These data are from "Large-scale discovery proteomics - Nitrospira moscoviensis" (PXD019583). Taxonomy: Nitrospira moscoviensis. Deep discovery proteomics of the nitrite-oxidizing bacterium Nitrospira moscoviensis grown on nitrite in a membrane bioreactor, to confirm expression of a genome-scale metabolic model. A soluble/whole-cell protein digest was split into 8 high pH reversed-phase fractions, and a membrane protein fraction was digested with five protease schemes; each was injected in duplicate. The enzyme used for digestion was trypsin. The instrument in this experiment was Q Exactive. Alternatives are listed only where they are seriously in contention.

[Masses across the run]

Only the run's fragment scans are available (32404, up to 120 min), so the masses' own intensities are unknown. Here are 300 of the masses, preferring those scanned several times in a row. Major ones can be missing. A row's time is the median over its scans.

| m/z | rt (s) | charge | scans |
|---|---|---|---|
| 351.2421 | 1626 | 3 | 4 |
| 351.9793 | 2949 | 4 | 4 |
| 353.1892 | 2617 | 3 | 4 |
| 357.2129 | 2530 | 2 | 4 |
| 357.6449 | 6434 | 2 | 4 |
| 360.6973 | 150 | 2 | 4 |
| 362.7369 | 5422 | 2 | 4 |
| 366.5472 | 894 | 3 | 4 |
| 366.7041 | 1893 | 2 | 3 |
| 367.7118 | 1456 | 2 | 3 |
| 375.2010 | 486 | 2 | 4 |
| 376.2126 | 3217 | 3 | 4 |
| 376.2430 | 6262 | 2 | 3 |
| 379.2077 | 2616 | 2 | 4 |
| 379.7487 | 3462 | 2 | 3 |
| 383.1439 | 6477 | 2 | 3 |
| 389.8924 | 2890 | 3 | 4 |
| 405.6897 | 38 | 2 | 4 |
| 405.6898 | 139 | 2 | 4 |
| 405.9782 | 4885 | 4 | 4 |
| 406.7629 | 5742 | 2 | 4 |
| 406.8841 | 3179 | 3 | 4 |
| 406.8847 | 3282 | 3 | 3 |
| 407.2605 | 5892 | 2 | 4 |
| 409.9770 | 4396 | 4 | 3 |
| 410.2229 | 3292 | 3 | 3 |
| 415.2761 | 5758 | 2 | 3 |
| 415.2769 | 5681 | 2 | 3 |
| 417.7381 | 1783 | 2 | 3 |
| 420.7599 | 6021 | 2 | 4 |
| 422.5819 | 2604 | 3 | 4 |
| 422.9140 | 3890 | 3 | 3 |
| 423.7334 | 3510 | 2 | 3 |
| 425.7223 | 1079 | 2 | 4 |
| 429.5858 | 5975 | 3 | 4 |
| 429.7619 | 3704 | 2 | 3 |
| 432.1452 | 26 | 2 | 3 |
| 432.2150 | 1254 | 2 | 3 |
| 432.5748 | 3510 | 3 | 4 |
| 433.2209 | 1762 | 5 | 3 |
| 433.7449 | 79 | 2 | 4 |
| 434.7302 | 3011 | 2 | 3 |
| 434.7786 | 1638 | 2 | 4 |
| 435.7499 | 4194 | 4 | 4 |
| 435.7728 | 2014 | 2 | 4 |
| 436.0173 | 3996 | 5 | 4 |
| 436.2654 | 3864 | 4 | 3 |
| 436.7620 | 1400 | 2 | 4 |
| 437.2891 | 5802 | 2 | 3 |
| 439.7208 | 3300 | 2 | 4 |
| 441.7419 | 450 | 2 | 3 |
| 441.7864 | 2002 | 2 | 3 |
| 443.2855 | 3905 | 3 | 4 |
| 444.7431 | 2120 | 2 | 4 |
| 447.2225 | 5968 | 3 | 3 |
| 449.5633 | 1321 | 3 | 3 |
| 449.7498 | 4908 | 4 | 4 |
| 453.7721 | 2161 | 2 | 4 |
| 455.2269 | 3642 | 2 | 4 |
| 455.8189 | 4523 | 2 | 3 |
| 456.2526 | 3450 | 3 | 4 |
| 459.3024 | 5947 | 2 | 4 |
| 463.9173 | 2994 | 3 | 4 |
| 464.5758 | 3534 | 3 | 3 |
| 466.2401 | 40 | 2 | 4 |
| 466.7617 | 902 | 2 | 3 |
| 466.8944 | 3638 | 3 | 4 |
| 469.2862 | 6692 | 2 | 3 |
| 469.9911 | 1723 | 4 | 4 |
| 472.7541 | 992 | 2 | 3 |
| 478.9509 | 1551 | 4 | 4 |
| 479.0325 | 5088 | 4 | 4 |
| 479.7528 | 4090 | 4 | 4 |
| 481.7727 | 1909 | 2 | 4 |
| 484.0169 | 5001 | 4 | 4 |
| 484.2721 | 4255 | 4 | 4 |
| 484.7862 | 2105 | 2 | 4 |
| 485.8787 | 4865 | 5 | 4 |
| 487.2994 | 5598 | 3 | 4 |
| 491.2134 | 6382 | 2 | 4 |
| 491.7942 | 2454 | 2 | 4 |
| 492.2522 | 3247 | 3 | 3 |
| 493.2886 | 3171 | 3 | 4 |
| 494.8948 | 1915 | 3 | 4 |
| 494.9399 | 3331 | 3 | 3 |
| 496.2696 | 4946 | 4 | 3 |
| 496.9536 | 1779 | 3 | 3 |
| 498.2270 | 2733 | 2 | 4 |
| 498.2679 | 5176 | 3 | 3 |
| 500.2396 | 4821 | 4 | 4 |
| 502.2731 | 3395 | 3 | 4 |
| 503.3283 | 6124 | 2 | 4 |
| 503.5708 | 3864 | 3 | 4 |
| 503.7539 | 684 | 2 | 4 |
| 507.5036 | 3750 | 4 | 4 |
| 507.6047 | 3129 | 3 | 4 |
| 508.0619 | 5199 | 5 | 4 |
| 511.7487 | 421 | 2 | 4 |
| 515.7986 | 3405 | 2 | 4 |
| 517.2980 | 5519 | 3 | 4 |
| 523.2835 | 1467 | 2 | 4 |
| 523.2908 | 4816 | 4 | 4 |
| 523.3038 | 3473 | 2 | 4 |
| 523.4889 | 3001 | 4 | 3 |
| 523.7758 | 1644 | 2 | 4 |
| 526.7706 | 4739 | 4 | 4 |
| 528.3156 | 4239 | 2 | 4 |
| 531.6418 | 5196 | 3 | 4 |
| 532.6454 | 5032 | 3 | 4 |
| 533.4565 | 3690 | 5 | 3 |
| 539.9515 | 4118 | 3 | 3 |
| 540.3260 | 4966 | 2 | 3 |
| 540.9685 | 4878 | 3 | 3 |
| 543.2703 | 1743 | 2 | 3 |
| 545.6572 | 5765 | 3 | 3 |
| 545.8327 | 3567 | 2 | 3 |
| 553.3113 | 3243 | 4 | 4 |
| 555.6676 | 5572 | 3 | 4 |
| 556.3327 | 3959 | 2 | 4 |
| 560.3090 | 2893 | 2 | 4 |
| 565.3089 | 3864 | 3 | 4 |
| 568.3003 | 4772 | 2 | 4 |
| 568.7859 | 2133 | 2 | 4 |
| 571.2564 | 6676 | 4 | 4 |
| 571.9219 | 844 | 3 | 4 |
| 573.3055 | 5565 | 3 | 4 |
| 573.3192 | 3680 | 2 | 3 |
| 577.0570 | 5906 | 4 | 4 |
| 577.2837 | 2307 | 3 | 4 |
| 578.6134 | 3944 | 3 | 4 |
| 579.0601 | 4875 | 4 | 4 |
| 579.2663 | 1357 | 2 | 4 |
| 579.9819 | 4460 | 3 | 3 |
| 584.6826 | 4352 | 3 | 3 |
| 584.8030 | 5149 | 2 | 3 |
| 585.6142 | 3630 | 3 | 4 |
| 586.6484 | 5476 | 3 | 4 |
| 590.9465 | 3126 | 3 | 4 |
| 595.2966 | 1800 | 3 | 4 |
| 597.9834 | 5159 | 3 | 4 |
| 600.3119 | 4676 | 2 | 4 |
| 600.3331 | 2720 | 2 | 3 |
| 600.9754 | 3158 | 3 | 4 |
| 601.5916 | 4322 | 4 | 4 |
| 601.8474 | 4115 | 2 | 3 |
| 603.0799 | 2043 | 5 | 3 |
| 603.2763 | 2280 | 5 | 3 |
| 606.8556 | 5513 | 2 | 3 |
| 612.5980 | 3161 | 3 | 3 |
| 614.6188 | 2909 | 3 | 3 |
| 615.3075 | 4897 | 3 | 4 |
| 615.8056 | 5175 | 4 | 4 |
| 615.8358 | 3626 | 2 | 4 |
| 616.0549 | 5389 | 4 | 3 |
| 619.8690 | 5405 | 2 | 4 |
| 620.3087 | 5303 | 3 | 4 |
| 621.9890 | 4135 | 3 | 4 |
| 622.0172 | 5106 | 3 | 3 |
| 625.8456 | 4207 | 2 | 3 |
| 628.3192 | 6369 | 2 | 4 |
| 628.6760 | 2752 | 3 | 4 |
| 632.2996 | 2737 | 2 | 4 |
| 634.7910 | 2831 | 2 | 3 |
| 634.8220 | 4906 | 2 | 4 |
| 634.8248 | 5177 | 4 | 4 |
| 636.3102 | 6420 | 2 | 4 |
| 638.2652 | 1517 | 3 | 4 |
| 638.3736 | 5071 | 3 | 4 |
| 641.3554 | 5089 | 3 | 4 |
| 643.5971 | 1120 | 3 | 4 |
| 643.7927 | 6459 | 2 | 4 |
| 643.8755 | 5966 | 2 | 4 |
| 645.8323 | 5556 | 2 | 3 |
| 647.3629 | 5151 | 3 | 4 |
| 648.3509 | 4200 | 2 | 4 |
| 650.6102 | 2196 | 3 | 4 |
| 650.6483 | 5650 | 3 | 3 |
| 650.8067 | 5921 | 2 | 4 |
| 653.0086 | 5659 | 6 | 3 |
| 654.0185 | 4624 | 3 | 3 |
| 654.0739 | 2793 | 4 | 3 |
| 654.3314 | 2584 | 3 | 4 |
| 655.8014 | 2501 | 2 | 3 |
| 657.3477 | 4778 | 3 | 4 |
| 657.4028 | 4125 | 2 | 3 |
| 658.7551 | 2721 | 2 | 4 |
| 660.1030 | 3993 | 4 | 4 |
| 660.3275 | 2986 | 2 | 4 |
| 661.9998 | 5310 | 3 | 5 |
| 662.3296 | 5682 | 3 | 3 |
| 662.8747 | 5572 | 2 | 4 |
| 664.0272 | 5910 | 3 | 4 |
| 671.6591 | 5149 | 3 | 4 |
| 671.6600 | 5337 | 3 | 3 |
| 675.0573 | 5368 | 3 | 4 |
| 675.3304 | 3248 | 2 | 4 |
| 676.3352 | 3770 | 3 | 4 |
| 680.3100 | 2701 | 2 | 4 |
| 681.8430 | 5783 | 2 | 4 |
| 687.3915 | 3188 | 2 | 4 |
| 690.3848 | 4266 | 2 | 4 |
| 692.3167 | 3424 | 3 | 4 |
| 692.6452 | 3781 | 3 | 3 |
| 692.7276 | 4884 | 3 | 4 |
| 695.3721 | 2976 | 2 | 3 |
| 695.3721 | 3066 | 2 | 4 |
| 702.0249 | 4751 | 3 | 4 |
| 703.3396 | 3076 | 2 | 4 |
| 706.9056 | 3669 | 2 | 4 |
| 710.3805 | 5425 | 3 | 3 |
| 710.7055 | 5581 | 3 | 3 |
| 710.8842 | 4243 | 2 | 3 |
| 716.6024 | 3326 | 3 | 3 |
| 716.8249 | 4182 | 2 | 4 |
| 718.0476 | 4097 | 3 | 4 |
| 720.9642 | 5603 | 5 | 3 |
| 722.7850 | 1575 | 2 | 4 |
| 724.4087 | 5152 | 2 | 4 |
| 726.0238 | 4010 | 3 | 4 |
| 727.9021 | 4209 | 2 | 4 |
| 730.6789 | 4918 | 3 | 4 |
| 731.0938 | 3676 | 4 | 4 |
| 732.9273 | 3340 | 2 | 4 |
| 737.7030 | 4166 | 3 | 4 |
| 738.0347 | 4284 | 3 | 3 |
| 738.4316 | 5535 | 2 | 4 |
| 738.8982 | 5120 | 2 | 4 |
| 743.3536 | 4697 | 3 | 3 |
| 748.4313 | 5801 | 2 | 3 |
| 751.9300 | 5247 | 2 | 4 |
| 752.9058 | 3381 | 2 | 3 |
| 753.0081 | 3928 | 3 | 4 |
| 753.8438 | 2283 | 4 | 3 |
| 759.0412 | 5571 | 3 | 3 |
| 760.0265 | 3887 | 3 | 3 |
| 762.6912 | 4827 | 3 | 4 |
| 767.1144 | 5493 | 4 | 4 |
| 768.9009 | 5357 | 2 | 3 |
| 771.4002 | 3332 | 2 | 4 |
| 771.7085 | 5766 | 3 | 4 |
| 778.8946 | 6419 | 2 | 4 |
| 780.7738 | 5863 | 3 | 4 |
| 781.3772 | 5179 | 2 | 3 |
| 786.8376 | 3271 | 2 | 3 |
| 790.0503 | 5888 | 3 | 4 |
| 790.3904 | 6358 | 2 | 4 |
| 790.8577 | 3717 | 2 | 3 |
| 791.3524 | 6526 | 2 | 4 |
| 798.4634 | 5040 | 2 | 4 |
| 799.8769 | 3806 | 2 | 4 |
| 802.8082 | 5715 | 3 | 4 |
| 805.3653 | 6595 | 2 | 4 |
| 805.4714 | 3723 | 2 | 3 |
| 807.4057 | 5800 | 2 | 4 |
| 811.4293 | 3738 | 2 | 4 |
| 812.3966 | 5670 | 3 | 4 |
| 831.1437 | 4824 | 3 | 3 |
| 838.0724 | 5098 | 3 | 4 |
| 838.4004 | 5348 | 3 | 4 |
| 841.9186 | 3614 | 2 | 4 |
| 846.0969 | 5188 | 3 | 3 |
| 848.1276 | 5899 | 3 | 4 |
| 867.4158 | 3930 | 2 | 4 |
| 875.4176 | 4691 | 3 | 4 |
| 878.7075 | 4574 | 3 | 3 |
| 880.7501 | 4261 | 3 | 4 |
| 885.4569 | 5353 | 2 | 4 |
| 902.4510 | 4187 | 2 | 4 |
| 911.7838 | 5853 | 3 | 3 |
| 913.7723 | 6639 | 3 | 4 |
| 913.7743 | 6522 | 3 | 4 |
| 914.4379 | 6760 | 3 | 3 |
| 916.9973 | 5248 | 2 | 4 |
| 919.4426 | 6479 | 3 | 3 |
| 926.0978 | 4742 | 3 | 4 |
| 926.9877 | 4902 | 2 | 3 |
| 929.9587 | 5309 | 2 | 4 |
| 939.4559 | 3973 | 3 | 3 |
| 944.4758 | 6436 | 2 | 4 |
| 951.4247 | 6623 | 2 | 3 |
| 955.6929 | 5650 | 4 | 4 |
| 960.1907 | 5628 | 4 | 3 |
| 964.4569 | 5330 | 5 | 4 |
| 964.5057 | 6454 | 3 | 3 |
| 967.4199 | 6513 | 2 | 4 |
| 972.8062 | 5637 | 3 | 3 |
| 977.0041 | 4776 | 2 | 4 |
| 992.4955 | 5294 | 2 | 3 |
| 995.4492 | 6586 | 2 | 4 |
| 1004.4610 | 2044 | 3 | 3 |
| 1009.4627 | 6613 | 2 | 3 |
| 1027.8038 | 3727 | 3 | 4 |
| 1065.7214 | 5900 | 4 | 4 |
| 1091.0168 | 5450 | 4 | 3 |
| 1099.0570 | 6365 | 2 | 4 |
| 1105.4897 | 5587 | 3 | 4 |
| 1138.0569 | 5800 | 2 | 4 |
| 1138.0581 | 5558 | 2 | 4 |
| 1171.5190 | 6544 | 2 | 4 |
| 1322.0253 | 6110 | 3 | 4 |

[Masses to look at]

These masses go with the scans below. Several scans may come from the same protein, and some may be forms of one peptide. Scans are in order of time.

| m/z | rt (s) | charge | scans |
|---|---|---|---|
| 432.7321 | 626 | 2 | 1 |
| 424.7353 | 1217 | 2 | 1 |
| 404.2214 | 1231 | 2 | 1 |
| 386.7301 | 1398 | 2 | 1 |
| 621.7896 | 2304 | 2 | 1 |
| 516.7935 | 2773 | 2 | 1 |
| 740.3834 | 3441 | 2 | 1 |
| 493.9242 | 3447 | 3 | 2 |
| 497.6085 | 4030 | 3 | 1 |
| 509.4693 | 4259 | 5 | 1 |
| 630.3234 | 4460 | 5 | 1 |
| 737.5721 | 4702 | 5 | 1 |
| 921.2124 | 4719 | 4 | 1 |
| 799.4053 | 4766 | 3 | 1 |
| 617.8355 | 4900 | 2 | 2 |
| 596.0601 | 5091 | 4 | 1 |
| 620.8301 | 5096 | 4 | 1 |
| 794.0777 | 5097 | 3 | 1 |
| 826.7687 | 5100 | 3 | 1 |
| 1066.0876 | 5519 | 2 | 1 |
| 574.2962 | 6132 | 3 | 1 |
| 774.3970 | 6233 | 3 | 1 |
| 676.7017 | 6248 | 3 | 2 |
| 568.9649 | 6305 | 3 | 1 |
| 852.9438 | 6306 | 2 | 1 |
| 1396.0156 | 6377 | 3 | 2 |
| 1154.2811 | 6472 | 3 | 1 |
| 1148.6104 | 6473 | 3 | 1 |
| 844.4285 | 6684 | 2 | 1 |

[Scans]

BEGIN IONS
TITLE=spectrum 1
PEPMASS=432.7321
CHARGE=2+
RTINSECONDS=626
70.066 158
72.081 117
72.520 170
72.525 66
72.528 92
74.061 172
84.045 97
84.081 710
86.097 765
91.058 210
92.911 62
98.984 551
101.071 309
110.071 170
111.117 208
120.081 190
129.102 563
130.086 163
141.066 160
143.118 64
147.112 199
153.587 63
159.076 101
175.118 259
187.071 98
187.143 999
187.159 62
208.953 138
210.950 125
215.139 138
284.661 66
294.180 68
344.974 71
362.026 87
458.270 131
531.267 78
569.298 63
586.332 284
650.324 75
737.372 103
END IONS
Possible sequences:
1. TLQTVM[Oxidation]R (uncertain)
What each peak is: a2 (187.143), imm. L/I (86.097), imm. Q (101.071), y5-64 (586.332), y1 (175.118), a1 (74.061), b2 (215.139), y4-64 (458.270), imm. V (72.081), imm. Q-17 (84.045), y5 (650.324)

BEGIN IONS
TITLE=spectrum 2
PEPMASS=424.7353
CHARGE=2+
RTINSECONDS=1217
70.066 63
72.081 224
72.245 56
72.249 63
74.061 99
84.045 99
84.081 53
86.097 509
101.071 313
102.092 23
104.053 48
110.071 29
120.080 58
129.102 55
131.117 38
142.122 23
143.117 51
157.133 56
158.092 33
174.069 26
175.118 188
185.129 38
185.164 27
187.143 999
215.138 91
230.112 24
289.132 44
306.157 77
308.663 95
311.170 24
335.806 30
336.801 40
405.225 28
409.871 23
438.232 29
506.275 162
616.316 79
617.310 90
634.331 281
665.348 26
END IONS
Possible sequences:
1. TLQTVMR (secure)
What each peak is: a2 (187.143), imm. L/I (86.097), imm. Q (101.071), y5 (634.331), imm. V (72.081), y1 (175.118), y4 (506.275), a1 (74.061), imm. Q-17 (84.045), y5-18^2 (308.663), b2 (215.138), y5-17 (617.310), y5-18 (616.316), y2 (306.157), imm. M (104.053), y2-17 (289.132), y1-17 (158.092), y3 (405.225), int. QT (230.112)

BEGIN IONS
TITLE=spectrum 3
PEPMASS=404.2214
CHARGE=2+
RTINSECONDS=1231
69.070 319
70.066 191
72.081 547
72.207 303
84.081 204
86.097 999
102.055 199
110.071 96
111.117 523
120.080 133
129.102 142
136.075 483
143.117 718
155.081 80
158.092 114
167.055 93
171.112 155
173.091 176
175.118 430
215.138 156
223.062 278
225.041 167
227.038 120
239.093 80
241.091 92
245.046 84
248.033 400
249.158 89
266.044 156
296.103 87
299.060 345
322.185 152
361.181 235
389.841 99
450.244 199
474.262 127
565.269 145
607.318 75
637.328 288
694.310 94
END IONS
Possible sequences:
1. AVYLGER (probable)
What each peak is: imm. L/I (86.097), a2 (143.117), imm. V (72.081), imm. Y (136.075), y1 (175.118), y5 (637.328), y3 (361.181), imm. E (102.055), b2 (171.112), y4 (474.262), y1-17 (158.092)

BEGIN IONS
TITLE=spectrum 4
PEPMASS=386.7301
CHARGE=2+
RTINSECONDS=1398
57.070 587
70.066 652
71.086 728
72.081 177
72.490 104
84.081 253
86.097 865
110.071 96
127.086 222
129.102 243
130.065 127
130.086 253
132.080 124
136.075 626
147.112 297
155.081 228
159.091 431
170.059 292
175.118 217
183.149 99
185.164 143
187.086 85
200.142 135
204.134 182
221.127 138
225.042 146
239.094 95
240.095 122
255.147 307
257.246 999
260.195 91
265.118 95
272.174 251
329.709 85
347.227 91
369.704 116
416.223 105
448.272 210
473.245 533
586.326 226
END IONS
Possible sequences:
1. NPLTSIK (secure)
What each peak is: imm. L/I (86.097), imm. P (70.066), y1 (147.112), imm. K-17 (84.081), y1-17 (130.086), y5-18^2 (272.174), y1-18 (129.102), y4 (448.272), y2 (260.195), y3 (347.227), y6^2 (329.709)

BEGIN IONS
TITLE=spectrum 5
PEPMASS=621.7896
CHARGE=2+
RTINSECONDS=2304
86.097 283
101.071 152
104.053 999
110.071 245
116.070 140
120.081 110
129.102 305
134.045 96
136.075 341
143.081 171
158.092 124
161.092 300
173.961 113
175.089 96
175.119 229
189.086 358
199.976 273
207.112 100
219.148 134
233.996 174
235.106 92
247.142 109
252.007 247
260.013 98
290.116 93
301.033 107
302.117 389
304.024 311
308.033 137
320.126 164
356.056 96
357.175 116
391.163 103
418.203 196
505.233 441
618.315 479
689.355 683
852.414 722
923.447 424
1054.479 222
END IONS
Possible sequences:
1. TSMAYALSGGER (secure)
What each peak is: imm. M (104.053), y8 (852.414), y7 (689.355), y6 (618.315), y5 (505.233), y9 (923.447), b3-18 (302.117), b2 (189.086), imm. Y (136.075), a2 (161.092), imm. L/I (86.097), y1 (175.119), y10 (1054.479), y4 (418.203), b3 (320.126), y1-17 (158.092), b4 (391.163), int. AY-28 (207.112), int. SMA (290.116), int. AY (235.106)

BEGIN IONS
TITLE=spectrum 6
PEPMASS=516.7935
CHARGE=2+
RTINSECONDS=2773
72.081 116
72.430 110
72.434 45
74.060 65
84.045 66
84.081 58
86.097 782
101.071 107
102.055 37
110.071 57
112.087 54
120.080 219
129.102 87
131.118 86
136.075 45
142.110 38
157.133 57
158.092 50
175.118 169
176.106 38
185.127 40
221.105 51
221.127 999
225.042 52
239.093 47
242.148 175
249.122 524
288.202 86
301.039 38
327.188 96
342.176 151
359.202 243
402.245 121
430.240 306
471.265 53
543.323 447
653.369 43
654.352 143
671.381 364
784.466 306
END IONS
Possible sequences:
1. TFIQLAPSR (secure)
What each peak is: a2 (221.127), imm. L/I (86.097), b2 (249.122), y5 (543.323), y6 (671.381), y4 (430.240), y7 (784.466), y3 (359.202), imm. F (120.080), int. IQ (242.148), y1 (175.118), y3-17 (342.176), y6-17 (654.352), imm. Q (101.071), y6-18^2 (327.188), imm. Q-17 (84.045), a1 (74.060), int. LA-28 (157.133), imm. R-17 (112.087), y1-17 (158.092), y6-18 (653.369), int. LA (185.127)

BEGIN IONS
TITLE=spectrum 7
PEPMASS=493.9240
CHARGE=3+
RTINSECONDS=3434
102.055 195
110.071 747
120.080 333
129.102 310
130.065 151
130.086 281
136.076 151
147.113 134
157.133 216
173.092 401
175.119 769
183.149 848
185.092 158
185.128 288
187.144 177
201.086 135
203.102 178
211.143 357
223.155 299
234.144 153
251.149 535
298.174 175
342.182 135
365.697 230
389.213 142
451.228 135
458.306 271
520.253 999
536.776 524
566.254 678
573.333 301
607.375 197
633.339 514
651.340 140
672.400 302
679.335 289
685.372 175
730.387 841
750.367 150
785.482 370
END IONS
Possible sequences:
1. HLAEDLAPIMVDR (secure)
What each peak is: y4 (520.253), int. PI-28 (183.149), y6 (730.387), y1 (175.119), imm. H (110.071), b5 (566.254), b2 (251.149), y5 (633.339), int. AE-28 (173.092), int. PI (211.143), a2 (223.155), b6 (679.335), int. LA (185.128), y6^2 (365.697), int. LA-28 (157.133), imm. E (102.055), b7 (750.367), y3 (389.213), a6 (651.340), int. PIM (342.182), int. AE (201.086), b4 (451.228)

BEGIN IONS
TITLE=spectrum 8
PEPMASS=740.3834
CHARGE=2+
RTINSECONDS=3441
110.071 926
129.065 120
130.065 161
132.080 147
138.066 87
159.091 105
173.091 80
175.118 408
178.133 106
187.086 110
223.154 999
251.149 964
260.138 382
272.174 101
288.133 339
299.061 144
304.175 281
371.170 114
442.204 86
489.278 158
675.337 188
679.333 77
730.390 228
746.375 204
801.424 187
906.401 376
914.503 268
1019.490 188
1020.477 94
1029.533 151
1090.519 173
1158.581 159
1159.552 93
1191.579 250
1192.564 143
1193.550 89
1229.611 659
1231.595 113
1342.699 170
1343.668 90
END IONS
The same neutral mass as scan 7, in a different charge state and at about the same time. Shared peaks include that scan's b2, b6, y1 and y6.
Possible sequences:
1. HLAEDLAPIMVDR (secure)
What each peak is: a2 (223.154), b2 (251.149), imm. H (110.071), y11 (1229.611), y1 (175.118), b3-18 (304.175), y8 (914.503), y6 (730.390), y7 (801.424), y12 (1342.699), y10 (1158.581), y9 (1029.533), b6 (679.333)
Further peaks fit a co-eluting peptide: TWTALC[Carbamidomethyl]AGESGIGR (2+), giving b2 (288.133), y5 (489.278), y7 (675.337), y8 (746.375), y9 (906.401), y10 (1019.490), y11 (1090.519), y12 (1191.579)

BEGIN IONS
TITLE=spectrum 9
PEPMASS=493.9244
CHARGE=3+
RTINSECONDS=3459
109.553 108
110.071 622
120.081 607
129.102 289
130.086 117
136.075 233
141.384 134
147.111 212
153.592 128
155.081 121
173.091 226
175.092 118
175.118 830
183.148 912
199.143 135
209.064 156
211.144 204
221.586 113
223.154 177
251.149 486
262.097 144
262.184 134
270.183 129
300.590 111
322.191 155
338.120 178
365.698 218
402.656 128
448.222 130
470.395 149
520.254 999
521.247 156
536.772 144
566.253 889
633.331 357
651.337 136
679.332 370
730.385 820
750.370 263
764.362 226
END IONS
The same neutral mass as scan 8, at another charge and at about the same time. Shared peaks include scan 8's b2, b6, y1 and y6.
Possible sequences:
1. HLAEDLAPIMVDR (secure)
What each peak is: y4 (520.254), int. PI-28 (183.148), b5 (566.253), y1 (175.118), y6 (730.385), imm. H (110.071), b2 (251.149), b6 (679.332), y5 (633.331), b7 (750.370), y6^2 (365.698), int. PI (211.144), a2 (223.154), b3 (322.191)

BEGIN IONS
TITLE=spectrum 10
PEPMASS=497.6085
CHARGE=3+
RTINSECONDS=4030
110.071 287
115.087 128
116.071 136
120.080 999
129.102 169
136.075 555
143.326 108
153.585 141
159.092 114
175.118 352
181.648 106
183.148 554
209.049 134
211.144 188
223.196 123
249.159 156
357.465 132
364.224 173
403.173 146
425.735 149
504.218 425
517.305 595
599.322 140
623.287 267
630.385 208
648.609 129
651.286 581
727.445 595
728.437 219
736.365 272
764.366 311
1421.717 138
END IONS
Possible sequences:
1. RMDTFLPIGTALR (secure)
What each peak is: imm. F (120.080), y5 (517.305), y7 (727.445), b5 (651.286), int. LP-28 (183.148), b4 (504.218), y1 (175.118), b6 (764.366), a5 (623.287), y6 (630.385), int. LP (211.144), y7^2 (364.224), b3 (403.173)

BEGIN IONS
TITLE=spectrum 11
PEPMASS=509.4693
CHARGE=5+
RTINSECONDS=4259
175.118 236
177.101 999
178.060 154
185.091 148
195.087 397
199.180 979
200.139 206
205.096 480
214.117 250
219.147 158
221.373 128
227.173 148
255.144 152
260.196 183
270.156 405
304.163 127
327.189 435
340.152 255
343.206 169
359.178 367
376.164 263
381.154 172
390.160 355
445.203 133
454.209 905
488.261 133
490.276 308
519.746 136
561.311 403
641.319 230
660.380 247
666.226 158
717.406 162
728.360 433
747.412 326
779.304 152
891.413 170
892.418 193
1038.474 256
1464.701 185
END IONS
Possible sequences:
1. LIGFVNLGHKPSLEFYSHDELK (probable)
What each peak is: a2 (199.180), y6 (728.360), y8 (1038.474), y5 (641.319), y7+i (892.418), y12 (1464.701), y2 (260.196), y7 (891.413), b2 (227.173), y8^2 (519.746), int. GFV (304.163)

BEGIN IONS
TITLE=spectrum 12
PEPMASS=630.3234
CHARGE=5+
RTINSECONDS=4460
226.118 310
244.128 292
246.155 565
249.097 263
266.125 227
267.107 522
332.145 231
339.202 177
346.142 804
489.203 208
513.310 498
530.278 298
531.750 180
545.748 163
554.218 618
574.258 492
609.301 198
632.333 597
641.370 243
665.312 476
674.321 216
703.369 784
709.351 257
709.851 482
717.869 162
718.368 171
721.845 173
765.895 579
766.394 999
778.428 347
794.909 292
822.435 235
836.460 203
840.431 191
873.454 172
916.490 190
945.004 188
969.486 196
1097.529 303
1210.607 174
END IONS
Possible sequences:
1. HESAEHAGTGLGLSIVHQIIQEHAGTVEAR (secure)
What each peak is: b6^2 (346.142), y7 (703.369), b5 (554.218), y6 (632.333), y2 (246.155), b2 (267.107), b12^2 (574.258), b14-18^2 (665.312), y10 (1097.529), y14^3 (530.278), y14^2 (794.909), b2-18 (249.097), int. HQ (266.125), b14^2 (674.321), b10^2 (489.203), y8 (840.431), y11 (1210.607), b15-18^2 (721.845), y13-17^2+i (718.368), b11^2 (545.748), y13-17^2 (717.869)

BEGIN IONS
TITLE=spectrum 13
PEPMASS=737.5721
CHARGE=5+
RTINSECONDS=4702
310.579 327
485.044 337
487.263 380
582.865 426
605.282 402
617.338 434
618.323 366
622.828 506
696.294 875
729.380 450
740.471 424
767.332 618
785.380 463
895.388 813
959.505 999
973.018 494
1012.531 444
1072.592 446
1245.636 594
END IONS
Possible sequences:
1. ASHGVDEAQVNTVQLTSHEAFAGFLLSC[Carbamidomethyl]NRPVVK selected as M+2 (uncertain)
What each peak is: y8 (959.505), b7 (696.294), b9 (895.388), b8 (767.332), y17^2 (973.018), y9 (1072.592), b12^2 (605.282)

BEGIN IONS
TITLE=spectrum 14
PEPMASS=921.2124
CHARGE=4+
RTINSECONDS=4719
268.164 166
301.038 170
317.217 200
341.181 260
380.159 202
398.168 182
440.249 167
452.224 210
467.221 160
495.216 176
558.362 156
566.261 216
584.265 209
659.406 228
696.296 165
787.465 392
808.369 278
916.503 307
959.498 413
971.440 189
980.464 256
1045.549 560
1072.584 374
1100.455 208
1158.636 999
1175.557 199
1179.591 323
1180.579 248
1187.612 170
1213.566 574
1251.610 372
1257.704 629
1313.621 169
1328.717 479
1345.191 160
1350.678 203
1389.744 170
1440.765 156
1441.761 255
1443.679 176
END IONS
Possible sequences:
1. ASHGVDEAQVNTVQLTSHEAFAGFLLSC[Carbamidomethyl]NRPVVK (uncertain)
What each peak is: y8 (959.498), y9 (1072.584), b5 (452.224), b23^2 (1175.557), y21^2 (1187.612), y12 (1389.744), b7 (696.296)
Further peaks fit a co-eluting peptide: GDAPTAAVLEEGATAAVGIK (2+), giving y3 (317.217), b7 (584.265), y7 (659.406), y9 (787.465), y10 (916.503), y11 (1045.549), y13 (1257.704)

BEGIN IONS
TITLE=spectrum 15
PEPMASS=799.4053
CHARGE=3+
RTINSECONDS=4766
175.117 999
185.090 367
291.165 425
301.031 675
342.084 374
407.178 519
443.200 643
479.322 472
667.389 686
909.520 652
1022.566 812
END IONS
Possible sequences:
1. FSHAMVM[Oxidation]NLDLVNLQHEIIR (outside chance)
2. FSHAM[Oxidation]VMNLDLVNLQHEIIR (outside chance)
Positional isomers that this scan does not fully resolve.
What each peak is (best match): y1 (175.117), y8 (1022.566), y5 (667.389), b4 (443.200)

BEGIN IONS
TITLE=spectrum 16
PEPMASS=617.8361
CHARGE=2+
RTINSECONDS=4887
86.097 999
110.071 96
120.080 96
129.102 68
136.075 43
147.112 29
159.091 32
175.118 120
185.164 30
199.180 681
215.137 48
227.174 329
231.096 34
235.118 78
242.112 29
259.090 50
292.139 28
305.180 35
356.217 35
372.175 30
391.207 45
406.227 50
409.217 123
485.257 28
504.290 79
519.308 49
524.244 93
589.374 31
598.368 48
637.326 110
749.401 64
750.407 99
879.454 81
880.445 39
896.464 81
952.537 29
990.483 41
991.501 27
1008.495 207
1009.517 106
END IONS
Possible sequences:
1. LIEEILDYAR (secure)
What each peak is: imm. L/I (86.097), a2 (199.180), b2 (227.174), y8 (1008.495), y3 (409.217), y1 (175.118), y5 (637.326), y6 (750.407), y4 (524.244), y7 (879.454), int. EE (259.090), y3-18 (391.207), imm. Y (136.075), y8-18 (990.483), b3 (356.217), int. EE-28 (231.096), int. IEE (372.175), b4 (485.257)

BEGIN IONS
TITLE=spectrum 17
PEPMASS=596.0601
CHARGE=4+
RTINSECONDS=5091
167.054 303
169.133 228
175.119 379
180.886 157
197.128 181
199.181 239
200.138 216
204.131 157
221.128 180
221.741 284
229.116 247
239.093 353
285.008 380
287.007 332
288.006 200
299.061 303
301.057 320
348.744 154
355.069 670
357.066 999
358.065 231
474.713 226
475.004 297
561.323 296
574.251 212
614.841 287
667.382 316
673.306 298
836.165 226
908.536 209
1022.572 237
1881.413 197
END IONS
Possible sequences:
1. FSHAMVMNLDLVNLQHEIIR selected as M+1 (probable)
What each peak is: y1 (175.119), y5 (667.382), b6 (673.306), y9^2 (561.323), y8 (1022.572), b5 (574.251), y7 (908.536)

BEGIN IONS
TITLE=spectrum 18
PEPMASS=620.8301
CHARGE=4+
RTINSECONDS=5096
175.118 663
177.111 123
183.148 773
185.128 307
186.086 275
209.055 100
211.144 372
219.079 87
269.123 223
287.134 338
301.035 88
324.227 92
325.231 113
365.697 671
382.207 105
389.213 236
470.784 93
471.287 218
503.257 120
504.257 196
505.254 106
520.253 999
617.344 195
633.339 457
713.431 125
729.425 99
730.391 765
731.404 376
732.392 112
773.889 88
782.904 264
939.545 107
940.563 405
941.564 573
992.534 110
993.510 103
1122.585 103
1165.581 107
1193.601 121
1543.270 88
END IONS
Possible sequences:
1. ANTLGVSIDKHLAEDLAPIMVDR selected as M+2 (probable)
What each peak is: y4 (520.253), int. PI-28 (183.148), y6 (730.391), y6^2 (365.697), y1 (175.118), y5 (633.339), y20^3 (731.404), int. PI (211.144), b3 (287.134), int. LA (185.128), b2 (186.086), b15^2 (782.904), y3 (389.213), b3-18 (269.123), b4-18 (382.207), b15-18^2 (773.889)

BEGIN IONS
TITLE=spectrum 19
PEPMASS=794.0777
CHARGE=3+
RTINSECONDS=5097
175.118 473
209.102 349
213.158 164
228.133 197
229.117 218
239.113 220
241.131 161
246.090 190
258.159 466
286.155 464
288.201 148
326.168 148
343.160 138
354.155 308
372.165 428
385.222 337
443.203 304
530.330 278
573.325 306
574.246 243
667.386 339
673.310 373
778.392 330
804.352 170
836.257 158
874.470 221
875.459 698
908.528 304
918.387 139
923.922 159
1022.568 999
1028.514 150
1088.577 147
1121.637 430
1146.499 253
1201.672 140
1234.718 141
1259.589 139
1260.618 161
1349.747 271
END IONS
Possible sequences:
1. FSHAMVMNLDLVNLQHEIIR (secure)
What each peak is: y8 (1022.568), y1 (175.118), y9 (1121.637), b3 (372.165), b6 (673.310), int. HA (209.102), y5 (667.386), b3-18 (354.155), b4 (443.203), y7 (908.528), y4 (530.330), y11 (1349.747), b10 (1146.499), b5 (574.246), int. LD (229.117), int. NL (228.133), int. MN (246.090), b7 (804.352), int. LV (213.158), y2 (288.201), y10 (1234.718), b8 (918.387), b11 (1259.589), int. NLD (343.160)

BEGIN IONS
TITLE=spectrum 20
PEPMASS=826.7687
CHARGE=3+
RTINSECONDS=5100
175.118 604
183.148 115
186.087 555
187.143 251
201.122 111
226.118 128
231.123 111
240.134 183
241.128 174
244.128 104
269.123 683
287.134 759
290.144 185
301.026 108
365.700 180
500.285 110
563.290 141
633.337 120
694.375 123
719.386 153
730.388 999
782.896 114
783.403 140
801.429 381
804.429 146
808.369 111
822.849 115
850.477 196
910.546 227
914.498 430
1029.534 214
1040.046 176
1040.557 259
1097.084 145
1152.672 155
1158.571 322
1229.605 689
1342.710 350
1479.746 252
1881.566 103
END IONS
Compared with scan 8, the neutral mass is about 998.53 Da heavier. The peaks in common include scan 8's y1, y6, y7, y8, y9, y10, y11 and y12.
Possible sequences:
1. ANTLGVSIDKHLAEDLAPIMVDR (secure)
What each peak is: y6 (730.388), b3 (287.134), y11 (1229.605), b3-18 (269.123), y1 (175.118), b2 (186.087), y8 (914.498), y7 (801.429), y12 (1342.710), y10 (1158.571), y13 (1479.746), y9 (1029.534), y2 (290.144), y6^2 (365.700), y19^2 (1040.046), y14^2 (804.429), y7-18 (783.403), y5 (633.337), b15^2 (782.896), int. SI (201.122), int. DK (244.128)

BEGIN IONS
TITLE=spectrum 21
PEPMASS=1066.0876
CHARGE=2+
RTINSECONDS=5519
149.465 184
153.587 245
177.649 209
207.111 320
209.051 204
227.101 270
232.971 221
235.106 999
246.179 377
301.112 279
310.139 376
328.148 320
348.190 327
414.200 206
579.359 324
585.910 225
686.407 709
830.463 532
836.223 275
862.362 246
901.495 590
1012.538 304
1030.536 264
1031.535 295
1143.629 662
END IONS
Possible sequences:
1. AYIINEGLILEAGSPETIVK selected as M+1 (probable)
What each peak is: b2 (235.106), y6 (686.407), y11 (1143.629), y9 (901.495), y8 (830.463), y2 (246.179), int. PET-18 (310.139), b3 (348.190), a2 (207.111), int. PET (328.148), y10-18 (1012.538), y10+i (1031.535), int. NEG (301.112), int. PE (227.101), y10 (1030.536)

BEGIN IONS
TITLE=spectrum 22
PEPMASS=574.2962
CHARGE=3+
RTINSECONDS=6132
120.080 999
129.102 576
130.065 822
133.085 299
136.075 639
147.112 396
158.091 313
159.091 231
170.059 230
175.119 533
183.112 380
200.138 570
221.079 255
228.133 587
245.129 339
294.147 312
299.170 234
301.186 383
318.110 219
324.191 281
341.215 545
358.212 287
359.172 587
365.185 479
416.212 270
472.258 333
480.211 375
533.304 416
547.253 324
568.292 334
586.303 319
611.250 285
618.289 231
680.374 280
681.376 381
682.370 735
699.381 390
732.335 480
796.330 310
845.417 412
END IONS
Possible sequences:
1. QVLMNLILNAMDAM[Oxidation]K (secure)
What each peak is: int. LMN (359.172), b2 (228.133), y1-18 (129.102), a2 (200.138), b3 (341.215), y7-64 (732.335), y3 (365.185), y8-64 (845.417), y1 (147.112), b6 (699.381), y3-64 (301.186), b6-18 (681.376), y4 (480.211), int. LM (245.129), y10^2 (568.292), b4 (472.258), y5-64 (547.253), b5 (586.303), y2 (294.147), y7 (796.330), y5 (611.250), b3-17 (324.191), y4-64 (416.212), int. LNA (299.170), y6-64 (618.289), int. AMD (318.110)

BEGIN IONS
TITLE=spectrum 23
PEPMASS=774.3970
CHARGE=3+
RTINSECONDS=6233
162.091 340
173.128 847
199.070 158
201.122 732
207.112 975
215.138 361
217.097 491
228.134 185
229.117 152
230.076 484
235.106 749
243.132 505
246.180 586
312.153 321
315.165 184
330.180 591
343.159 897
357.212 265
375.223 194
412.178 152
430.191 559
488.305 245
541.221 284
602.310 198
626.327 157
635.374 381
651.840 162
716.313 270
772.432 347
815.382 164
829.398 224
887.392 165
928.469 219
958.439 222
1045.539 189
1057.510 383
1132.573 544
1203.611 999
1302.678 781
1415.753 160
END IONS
Possible sequences:
1. FSLESLNDIVASC[Carbamidomethyl]LHFIEVK (secure)
What each peak is: y10 (1203.611), a2 (207.112), int. LND (343.159), int. SL-28 (173.128), y11 (1302.678), b2 (235.106), int. SL (201.122), b3-18 (330.180), y2 (246.180), int. SLND (430.191), y9 (1132.573), int. LE (243.132), b2-18 (217.097), int. ND (230.076), y5 (635.374), int. LE-28 (215.138), y6 (772.432), y3-18 (357.212), y4 (488.305), y10^2 (602.310), y3 (375.223), y8 (1045.539), int. LN (228.134), int. SLN (315.165), y11^2 (651.840), y12 (1415.753), int. DI (229.117)

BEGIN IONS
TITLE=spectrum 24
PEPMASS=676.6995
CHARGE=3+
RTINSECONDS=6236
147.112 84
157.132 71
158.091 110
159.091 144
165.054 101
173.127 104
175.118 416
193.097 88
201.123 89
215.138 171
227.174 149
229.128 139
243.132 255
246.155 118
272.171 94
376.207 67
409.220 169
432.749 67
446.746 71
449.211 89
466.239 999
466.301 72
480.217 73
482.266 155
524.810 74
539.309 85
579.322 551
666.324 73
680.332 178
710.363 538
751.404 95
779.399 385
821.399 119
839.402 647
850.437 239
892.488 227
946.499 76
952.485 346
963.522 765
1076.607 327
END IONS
Possible sequences:
1. LSVEHNVLAILEMLGYAR (secure)
What each peak is: y4 (466.239), b9 (963.522), y7 (839.402), y5 (579.322), y6 (710.363), y1 (175.118), b7 (779.399), y8 (952.485), b10 (1076.607), int. LE (243.132), b8 (892.488), b6 (680.332), int. LE-28 (215.138), y3 (409.220), b9^2 (482.266), int. IL (227.174), y2-17 (229.128), y7-18 (821.399), y2 (246.155), y1-17 (158.091), a2 (173.127), a7 (751.404), y4-17 (449.211), b2 (201.123), b9-17 (946.499), int. VEHN (480.217), b8^2 (446.746)

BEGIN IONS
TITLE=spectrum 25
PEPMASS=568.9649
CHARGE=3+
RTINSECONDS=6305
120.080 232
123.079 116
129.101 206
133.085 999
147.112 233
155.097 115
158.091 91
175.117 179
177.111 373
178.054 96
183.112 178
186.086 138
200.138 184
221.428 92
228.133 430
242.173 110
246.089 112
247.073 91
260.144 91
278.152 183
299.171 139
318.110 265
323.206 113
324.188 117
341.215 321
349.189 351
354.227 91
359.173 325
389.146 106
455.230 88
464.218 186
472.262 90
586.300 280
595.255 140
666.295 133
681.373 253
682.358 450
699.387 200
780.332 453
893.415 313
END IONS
Relative to scan 22, the neutral mass is about 15.99 Da lighter. Shared peaks include scan 22's b2, b3, b4, b5, b6 and y1. Moved by the same mass: scan 22's y2 to 278.152, y3 to 349.189, y4 to 464.218, y5 to 595.255, y7 to 780.332.
Possible sequences:
1. QVLMNLILNAMDAMK (secure)
What each peak is: y7 (780.332), b6-17 (682.358), b2 (228.133), y3 (349.189), int. LMN (359.173), b3 (341.215), y8 (893.415), b5 (586.300), int. AMD (318.110), b6-18 (681.373), y1 (147.112), y1-18 (129.101), b6 (699.387), y4 (464.218), a2 (200.138), y2 (278.152), y5 (595.255), int. LNA (299.171), int. NA (186.086), y6 (666.295), b3-17 (324.188), b3-18 (323.206), int. MN (246.089), int. AMDA (389.146), int. NA-28 (158.091), y2-18 (260.144), int. MD (247.073), b4 (472.262), b4-17 (455.230)

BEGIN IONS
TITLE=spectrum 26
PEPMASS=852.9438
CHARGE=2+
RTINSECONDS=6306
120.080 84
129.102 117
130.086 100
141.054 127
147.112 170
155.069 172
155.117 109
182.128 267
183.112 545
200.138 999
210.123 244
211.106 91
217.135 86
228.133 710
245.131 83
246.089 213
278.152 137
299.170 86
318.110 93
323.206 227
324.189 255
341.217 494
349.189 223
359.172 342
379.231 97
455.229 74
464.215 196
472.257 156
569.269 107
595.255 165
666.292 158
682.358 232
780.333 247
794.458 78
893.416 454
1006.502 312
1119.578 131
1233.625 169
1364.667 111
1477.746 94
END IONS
Same neutral mass as scan 25, at another charge and at about the same time. Shared peaks include that scan's y1, y2, y3, y4, y5, y6, y7 and y8.
Possible sequences:
1. QVLMNLILNAMDAMK (secure)
What each peak is: a2 (200.138), b2 (228.133), b3 (341.217), y8 (893.416), int. LMN (359.172), y9 (1006.502), b3-17 (324.189), y7 (780.333), b2-18 (210.123), b6-17 (682.358), b3-18 (323.206), y3 (349.189), int. MN (246.089), y4 (464.215), y1 (147.112), y11 (1233.625), y5 (595.255), y6 (666.292), b4 (472.257), y2 (278.152), y10 (1119.578), y1-18 (129.102), y12 (1364.667), b5-17 (569.269), y1-17 (130.086), y13 (1477.746), int. AMD (318.110), b2-17 (211.106), int. LNA (299.170), int. LM-28 (217.135), int. LM (245.131), b7-18 (794.458), b4-17 (455.229)

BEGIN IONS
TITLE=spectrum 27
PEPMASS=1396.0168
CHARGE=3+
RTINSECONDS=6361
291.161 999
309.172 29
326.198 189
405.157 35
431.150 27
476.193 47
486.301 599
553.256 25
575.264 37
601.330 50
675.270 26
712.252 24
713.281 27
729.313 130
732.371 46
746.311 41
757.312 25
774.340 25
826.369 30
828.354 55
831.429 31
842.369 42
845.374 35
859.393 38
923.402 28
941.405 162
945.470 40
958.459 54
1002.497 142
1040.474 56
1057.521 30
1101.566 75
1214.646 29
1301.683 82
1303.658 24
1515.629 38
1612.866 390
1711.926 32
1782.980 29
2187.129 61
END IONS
Possible sequences: not identified

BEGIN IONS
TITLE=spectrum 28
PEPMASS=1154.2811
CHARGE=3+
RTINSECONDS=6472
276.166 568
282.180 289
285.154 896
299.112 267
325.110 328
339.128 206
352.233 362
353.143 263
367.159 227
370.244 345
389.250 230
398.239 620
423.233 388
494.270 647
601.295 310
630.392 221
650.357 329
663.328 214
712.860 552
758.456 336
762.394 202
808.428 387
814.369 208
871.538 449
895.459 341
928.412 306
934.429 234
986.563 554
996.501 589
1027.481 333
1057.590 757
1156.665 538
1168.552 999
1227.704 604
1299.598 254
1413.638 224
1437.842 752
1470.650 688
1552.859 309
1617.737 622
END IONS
Possible sequences:
1. ALATDPSFM[Oxidation]LLDEPFAGIDPIAVADIQQIITR selected as M+3 (probable)
What each peak is: y9 (1057.590), y13 (1437.842), y11 (1227.704), y2 (276.166), y8 (986.563), y10 (1156.665), y7 (871.538), y6 (758.456), int. PFAGID (601.295), y14 (1552.859), int. PIA (282.180), y3 (389.250), y5 (630.392)

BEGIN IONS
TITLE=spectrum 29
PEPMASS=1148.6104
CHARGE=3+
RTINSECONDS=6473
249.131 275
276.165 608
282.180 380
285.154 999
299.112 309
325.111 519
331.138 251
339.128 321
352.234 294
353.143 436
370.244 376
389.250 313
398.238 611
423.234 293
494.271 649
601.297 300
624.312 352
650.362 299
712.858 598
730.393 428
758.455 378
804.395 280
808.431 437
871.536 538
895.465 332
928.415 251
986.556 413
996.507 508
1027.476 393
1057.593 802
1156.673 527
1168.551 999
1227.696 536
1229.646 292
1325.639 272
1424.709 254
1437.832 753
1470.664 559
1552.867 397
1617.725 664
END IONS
Possible sequences:
1. ALATDPSFMLLDEPFAGIDPIAVADIQQIITR selected as M+2 (probable)
What each peak is: y9 (1057.593), y13 (1437.832), y2 (276.165), y7 (871.536), y11 (1227.696), y10 (1156.673), y8 (986.556), y14 (1552.867), int. PIA (282.180), y6 (758.455), y3 (389.250), int. PFAGID (601.297)

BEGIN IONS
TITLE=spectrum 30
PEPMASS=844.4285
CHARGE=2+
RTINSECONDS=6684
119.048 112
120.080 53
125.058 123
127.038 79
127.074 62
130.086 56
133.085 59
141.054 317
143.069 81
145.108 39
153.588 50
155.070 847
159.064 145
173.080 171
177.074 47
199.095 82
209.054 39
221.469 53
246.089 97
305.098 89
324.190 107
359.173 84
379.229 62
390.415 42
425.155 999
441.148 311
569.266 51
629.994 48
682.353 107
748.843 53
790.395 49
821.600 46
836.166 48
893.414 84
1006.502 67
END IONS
Against scan 25, this peptide measures about 17.03 Da lighter. The peaks in common include that scan's y8. Shifted by that mass: that scan's b3 to 324.190, b5 to 569.266, b6 to 682.353.
Possible sequences:
1. [Gln->pyro-Glu]-QVLMNLILNAMDAMK (probable)
What each peak is: b6 (682.353), b3 (324.190), y8 (893.414), y9 (1006.502), y1-17 (130.086), b5 (569.266)

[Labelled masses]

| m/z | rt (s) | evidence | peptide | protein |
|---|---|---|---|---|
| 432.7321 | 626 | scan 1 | TLQTVM[Oxidation]R (only a guess) | histidine kinase (A0A0K2GAB1), if the peptide is right |
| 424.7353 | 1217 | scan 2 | TLQTVMR | histidine kinase (A0A0K2GAB1) |
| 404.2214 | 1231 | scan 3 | AVYLGER | lptB |
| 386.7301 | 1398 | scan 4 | NPLTSIK | histidine kinase (A0A0K2GAB1) |
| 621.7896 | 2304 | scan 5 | TSMAYALSGGER | lptB |
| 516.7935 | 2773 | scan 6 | TFIQLAPSR | histidine kinase (A0A0K2GAB1) |
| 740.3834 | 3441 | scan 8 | HLAEDLAPIMVDR | histidine kinase (A0A0K2GAB1) |
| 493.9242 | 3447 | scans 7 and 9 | HLAEDLAPIMVDR | histidine kinase (A0A0K2GAB1) |
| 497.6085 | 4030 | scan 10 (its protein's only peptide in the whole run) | RMDTFLPIGTALR | psd (rests on one peptide) |
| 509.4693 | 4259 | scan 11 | LIGFVNLGHKPSLEFYSHDELK | histidine kinase (A0A0K2GAB1) |
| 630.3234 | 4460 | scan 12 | HESAEHAGTGLGLSIVHQIIQEHAGTVEAR | histidine kinase (A0A0K2GAB1) |
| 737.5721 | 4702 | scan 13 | ASHGVDEAQVNTVQLTSHEAFAGFLLSC[Carbamidomethyl]NRPVVK selected as M+2 (uncertain) | histidine kinase (A0A0K2GAB1), if the peptide is right |
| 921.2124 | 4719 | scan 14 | ASHGVDEAQVNTVQLTSHEAFAGFLLSC[Carbamidomethyl]NRPVVK (uncertain) | histidine kinase (A0A0K2GAB1), if the peptide is right |
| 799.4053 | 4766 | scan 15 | FSHAMVM[Oxidation]NLDLVNLQHEIIR (only a guess) | histidine kinase (A0A0K2GAB1), if the peptide is right |
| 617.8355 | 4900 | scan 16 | LIEEILDYAR | histidine kinase (A0A0K2GAB1) |
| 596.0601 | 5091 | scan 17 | FSHAMVMNLDLVNLQHEIIR selected as M+1 | histidine kinase (A0A0K2GAB1) |
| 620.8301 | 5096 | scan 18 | ANTLGVSIDKHLAEDLAPIMVDR selected as M+2 | histidine kinase (A0A0K2GAB1) |
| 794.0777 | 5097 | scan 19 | FSHAMVMNLDLVNLQHEIIR | histidine kinase (A0A0K2GAB1) |
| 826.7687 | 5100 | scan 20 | ANTLGVSIDKHLAEDLAPIMVDR | histidine kinase (A0A0K2GAB1) |
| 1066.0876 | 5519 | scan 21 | AYIINEGLILEAGSPETIVK selected as M+1 | lptB |
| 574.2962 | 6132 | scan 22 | QVLMNLILNAMDAM[Oxidation]K | histidine kinase (A0A0K2GAB1) |
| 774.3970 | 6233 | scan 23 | FSLESLNDIVASC[Carbamidomethyl]LHFIEVK | histidine kinase (A0A0K2GAB1) |
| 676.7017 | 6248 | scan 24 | LSVEHNVLAILEMLGYAR | lptB |
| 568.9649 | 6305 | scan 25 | QVLMNLILNAMDAMK | histidine kinase (A0A0K2GAB1) |
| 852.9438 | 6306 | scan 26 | QVLMNLILNAMDAMK | histidine kinase (A0A0K2GAB1) |
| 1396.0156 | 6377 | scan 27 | unknown | - |
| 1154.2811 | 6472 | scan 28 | ALATDPSFM[Oxidation]LLDEPFAGIDPIAVADIQQIITR selected as M+3 | lptB |
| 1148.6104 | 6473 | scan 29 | ALATDPSFMLLDEPFAGIDPIAVADIQQIITR selected as M+2 | lptB |
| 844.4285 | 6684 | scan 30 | [Gln->pyro-Glu]-QVLMNLILNAMDAMK | histidine kinase (A0A0K2GAB1) |

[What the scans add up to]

- Scans 2, 4, 6, 7, 8, 9, 11, 12, 16, 17, 18, 19, 20, 22, 23, 25, 26 and 30: 11 peptides of histidine kinase (NITMOv2_1387, A0A0K2GAB1). These scans cover residues 309-335, 427-448, 499-514, 538-547, 553-595, 600-614 and 664-693 of its 747 residues. Scans 1, 13, 14 and 15 may belong here too.
- Scans 3, 5, 21, 24, 28 and 29: 5 peptides of Putative lipopolysaccharide transport protein B: ATP-binding component of ABC superfamily (lptB, A0A0K2G9P8). These scans cover residues 113-130, 151-162, 170-201, 226-245 and 251-257 of its 260 residues.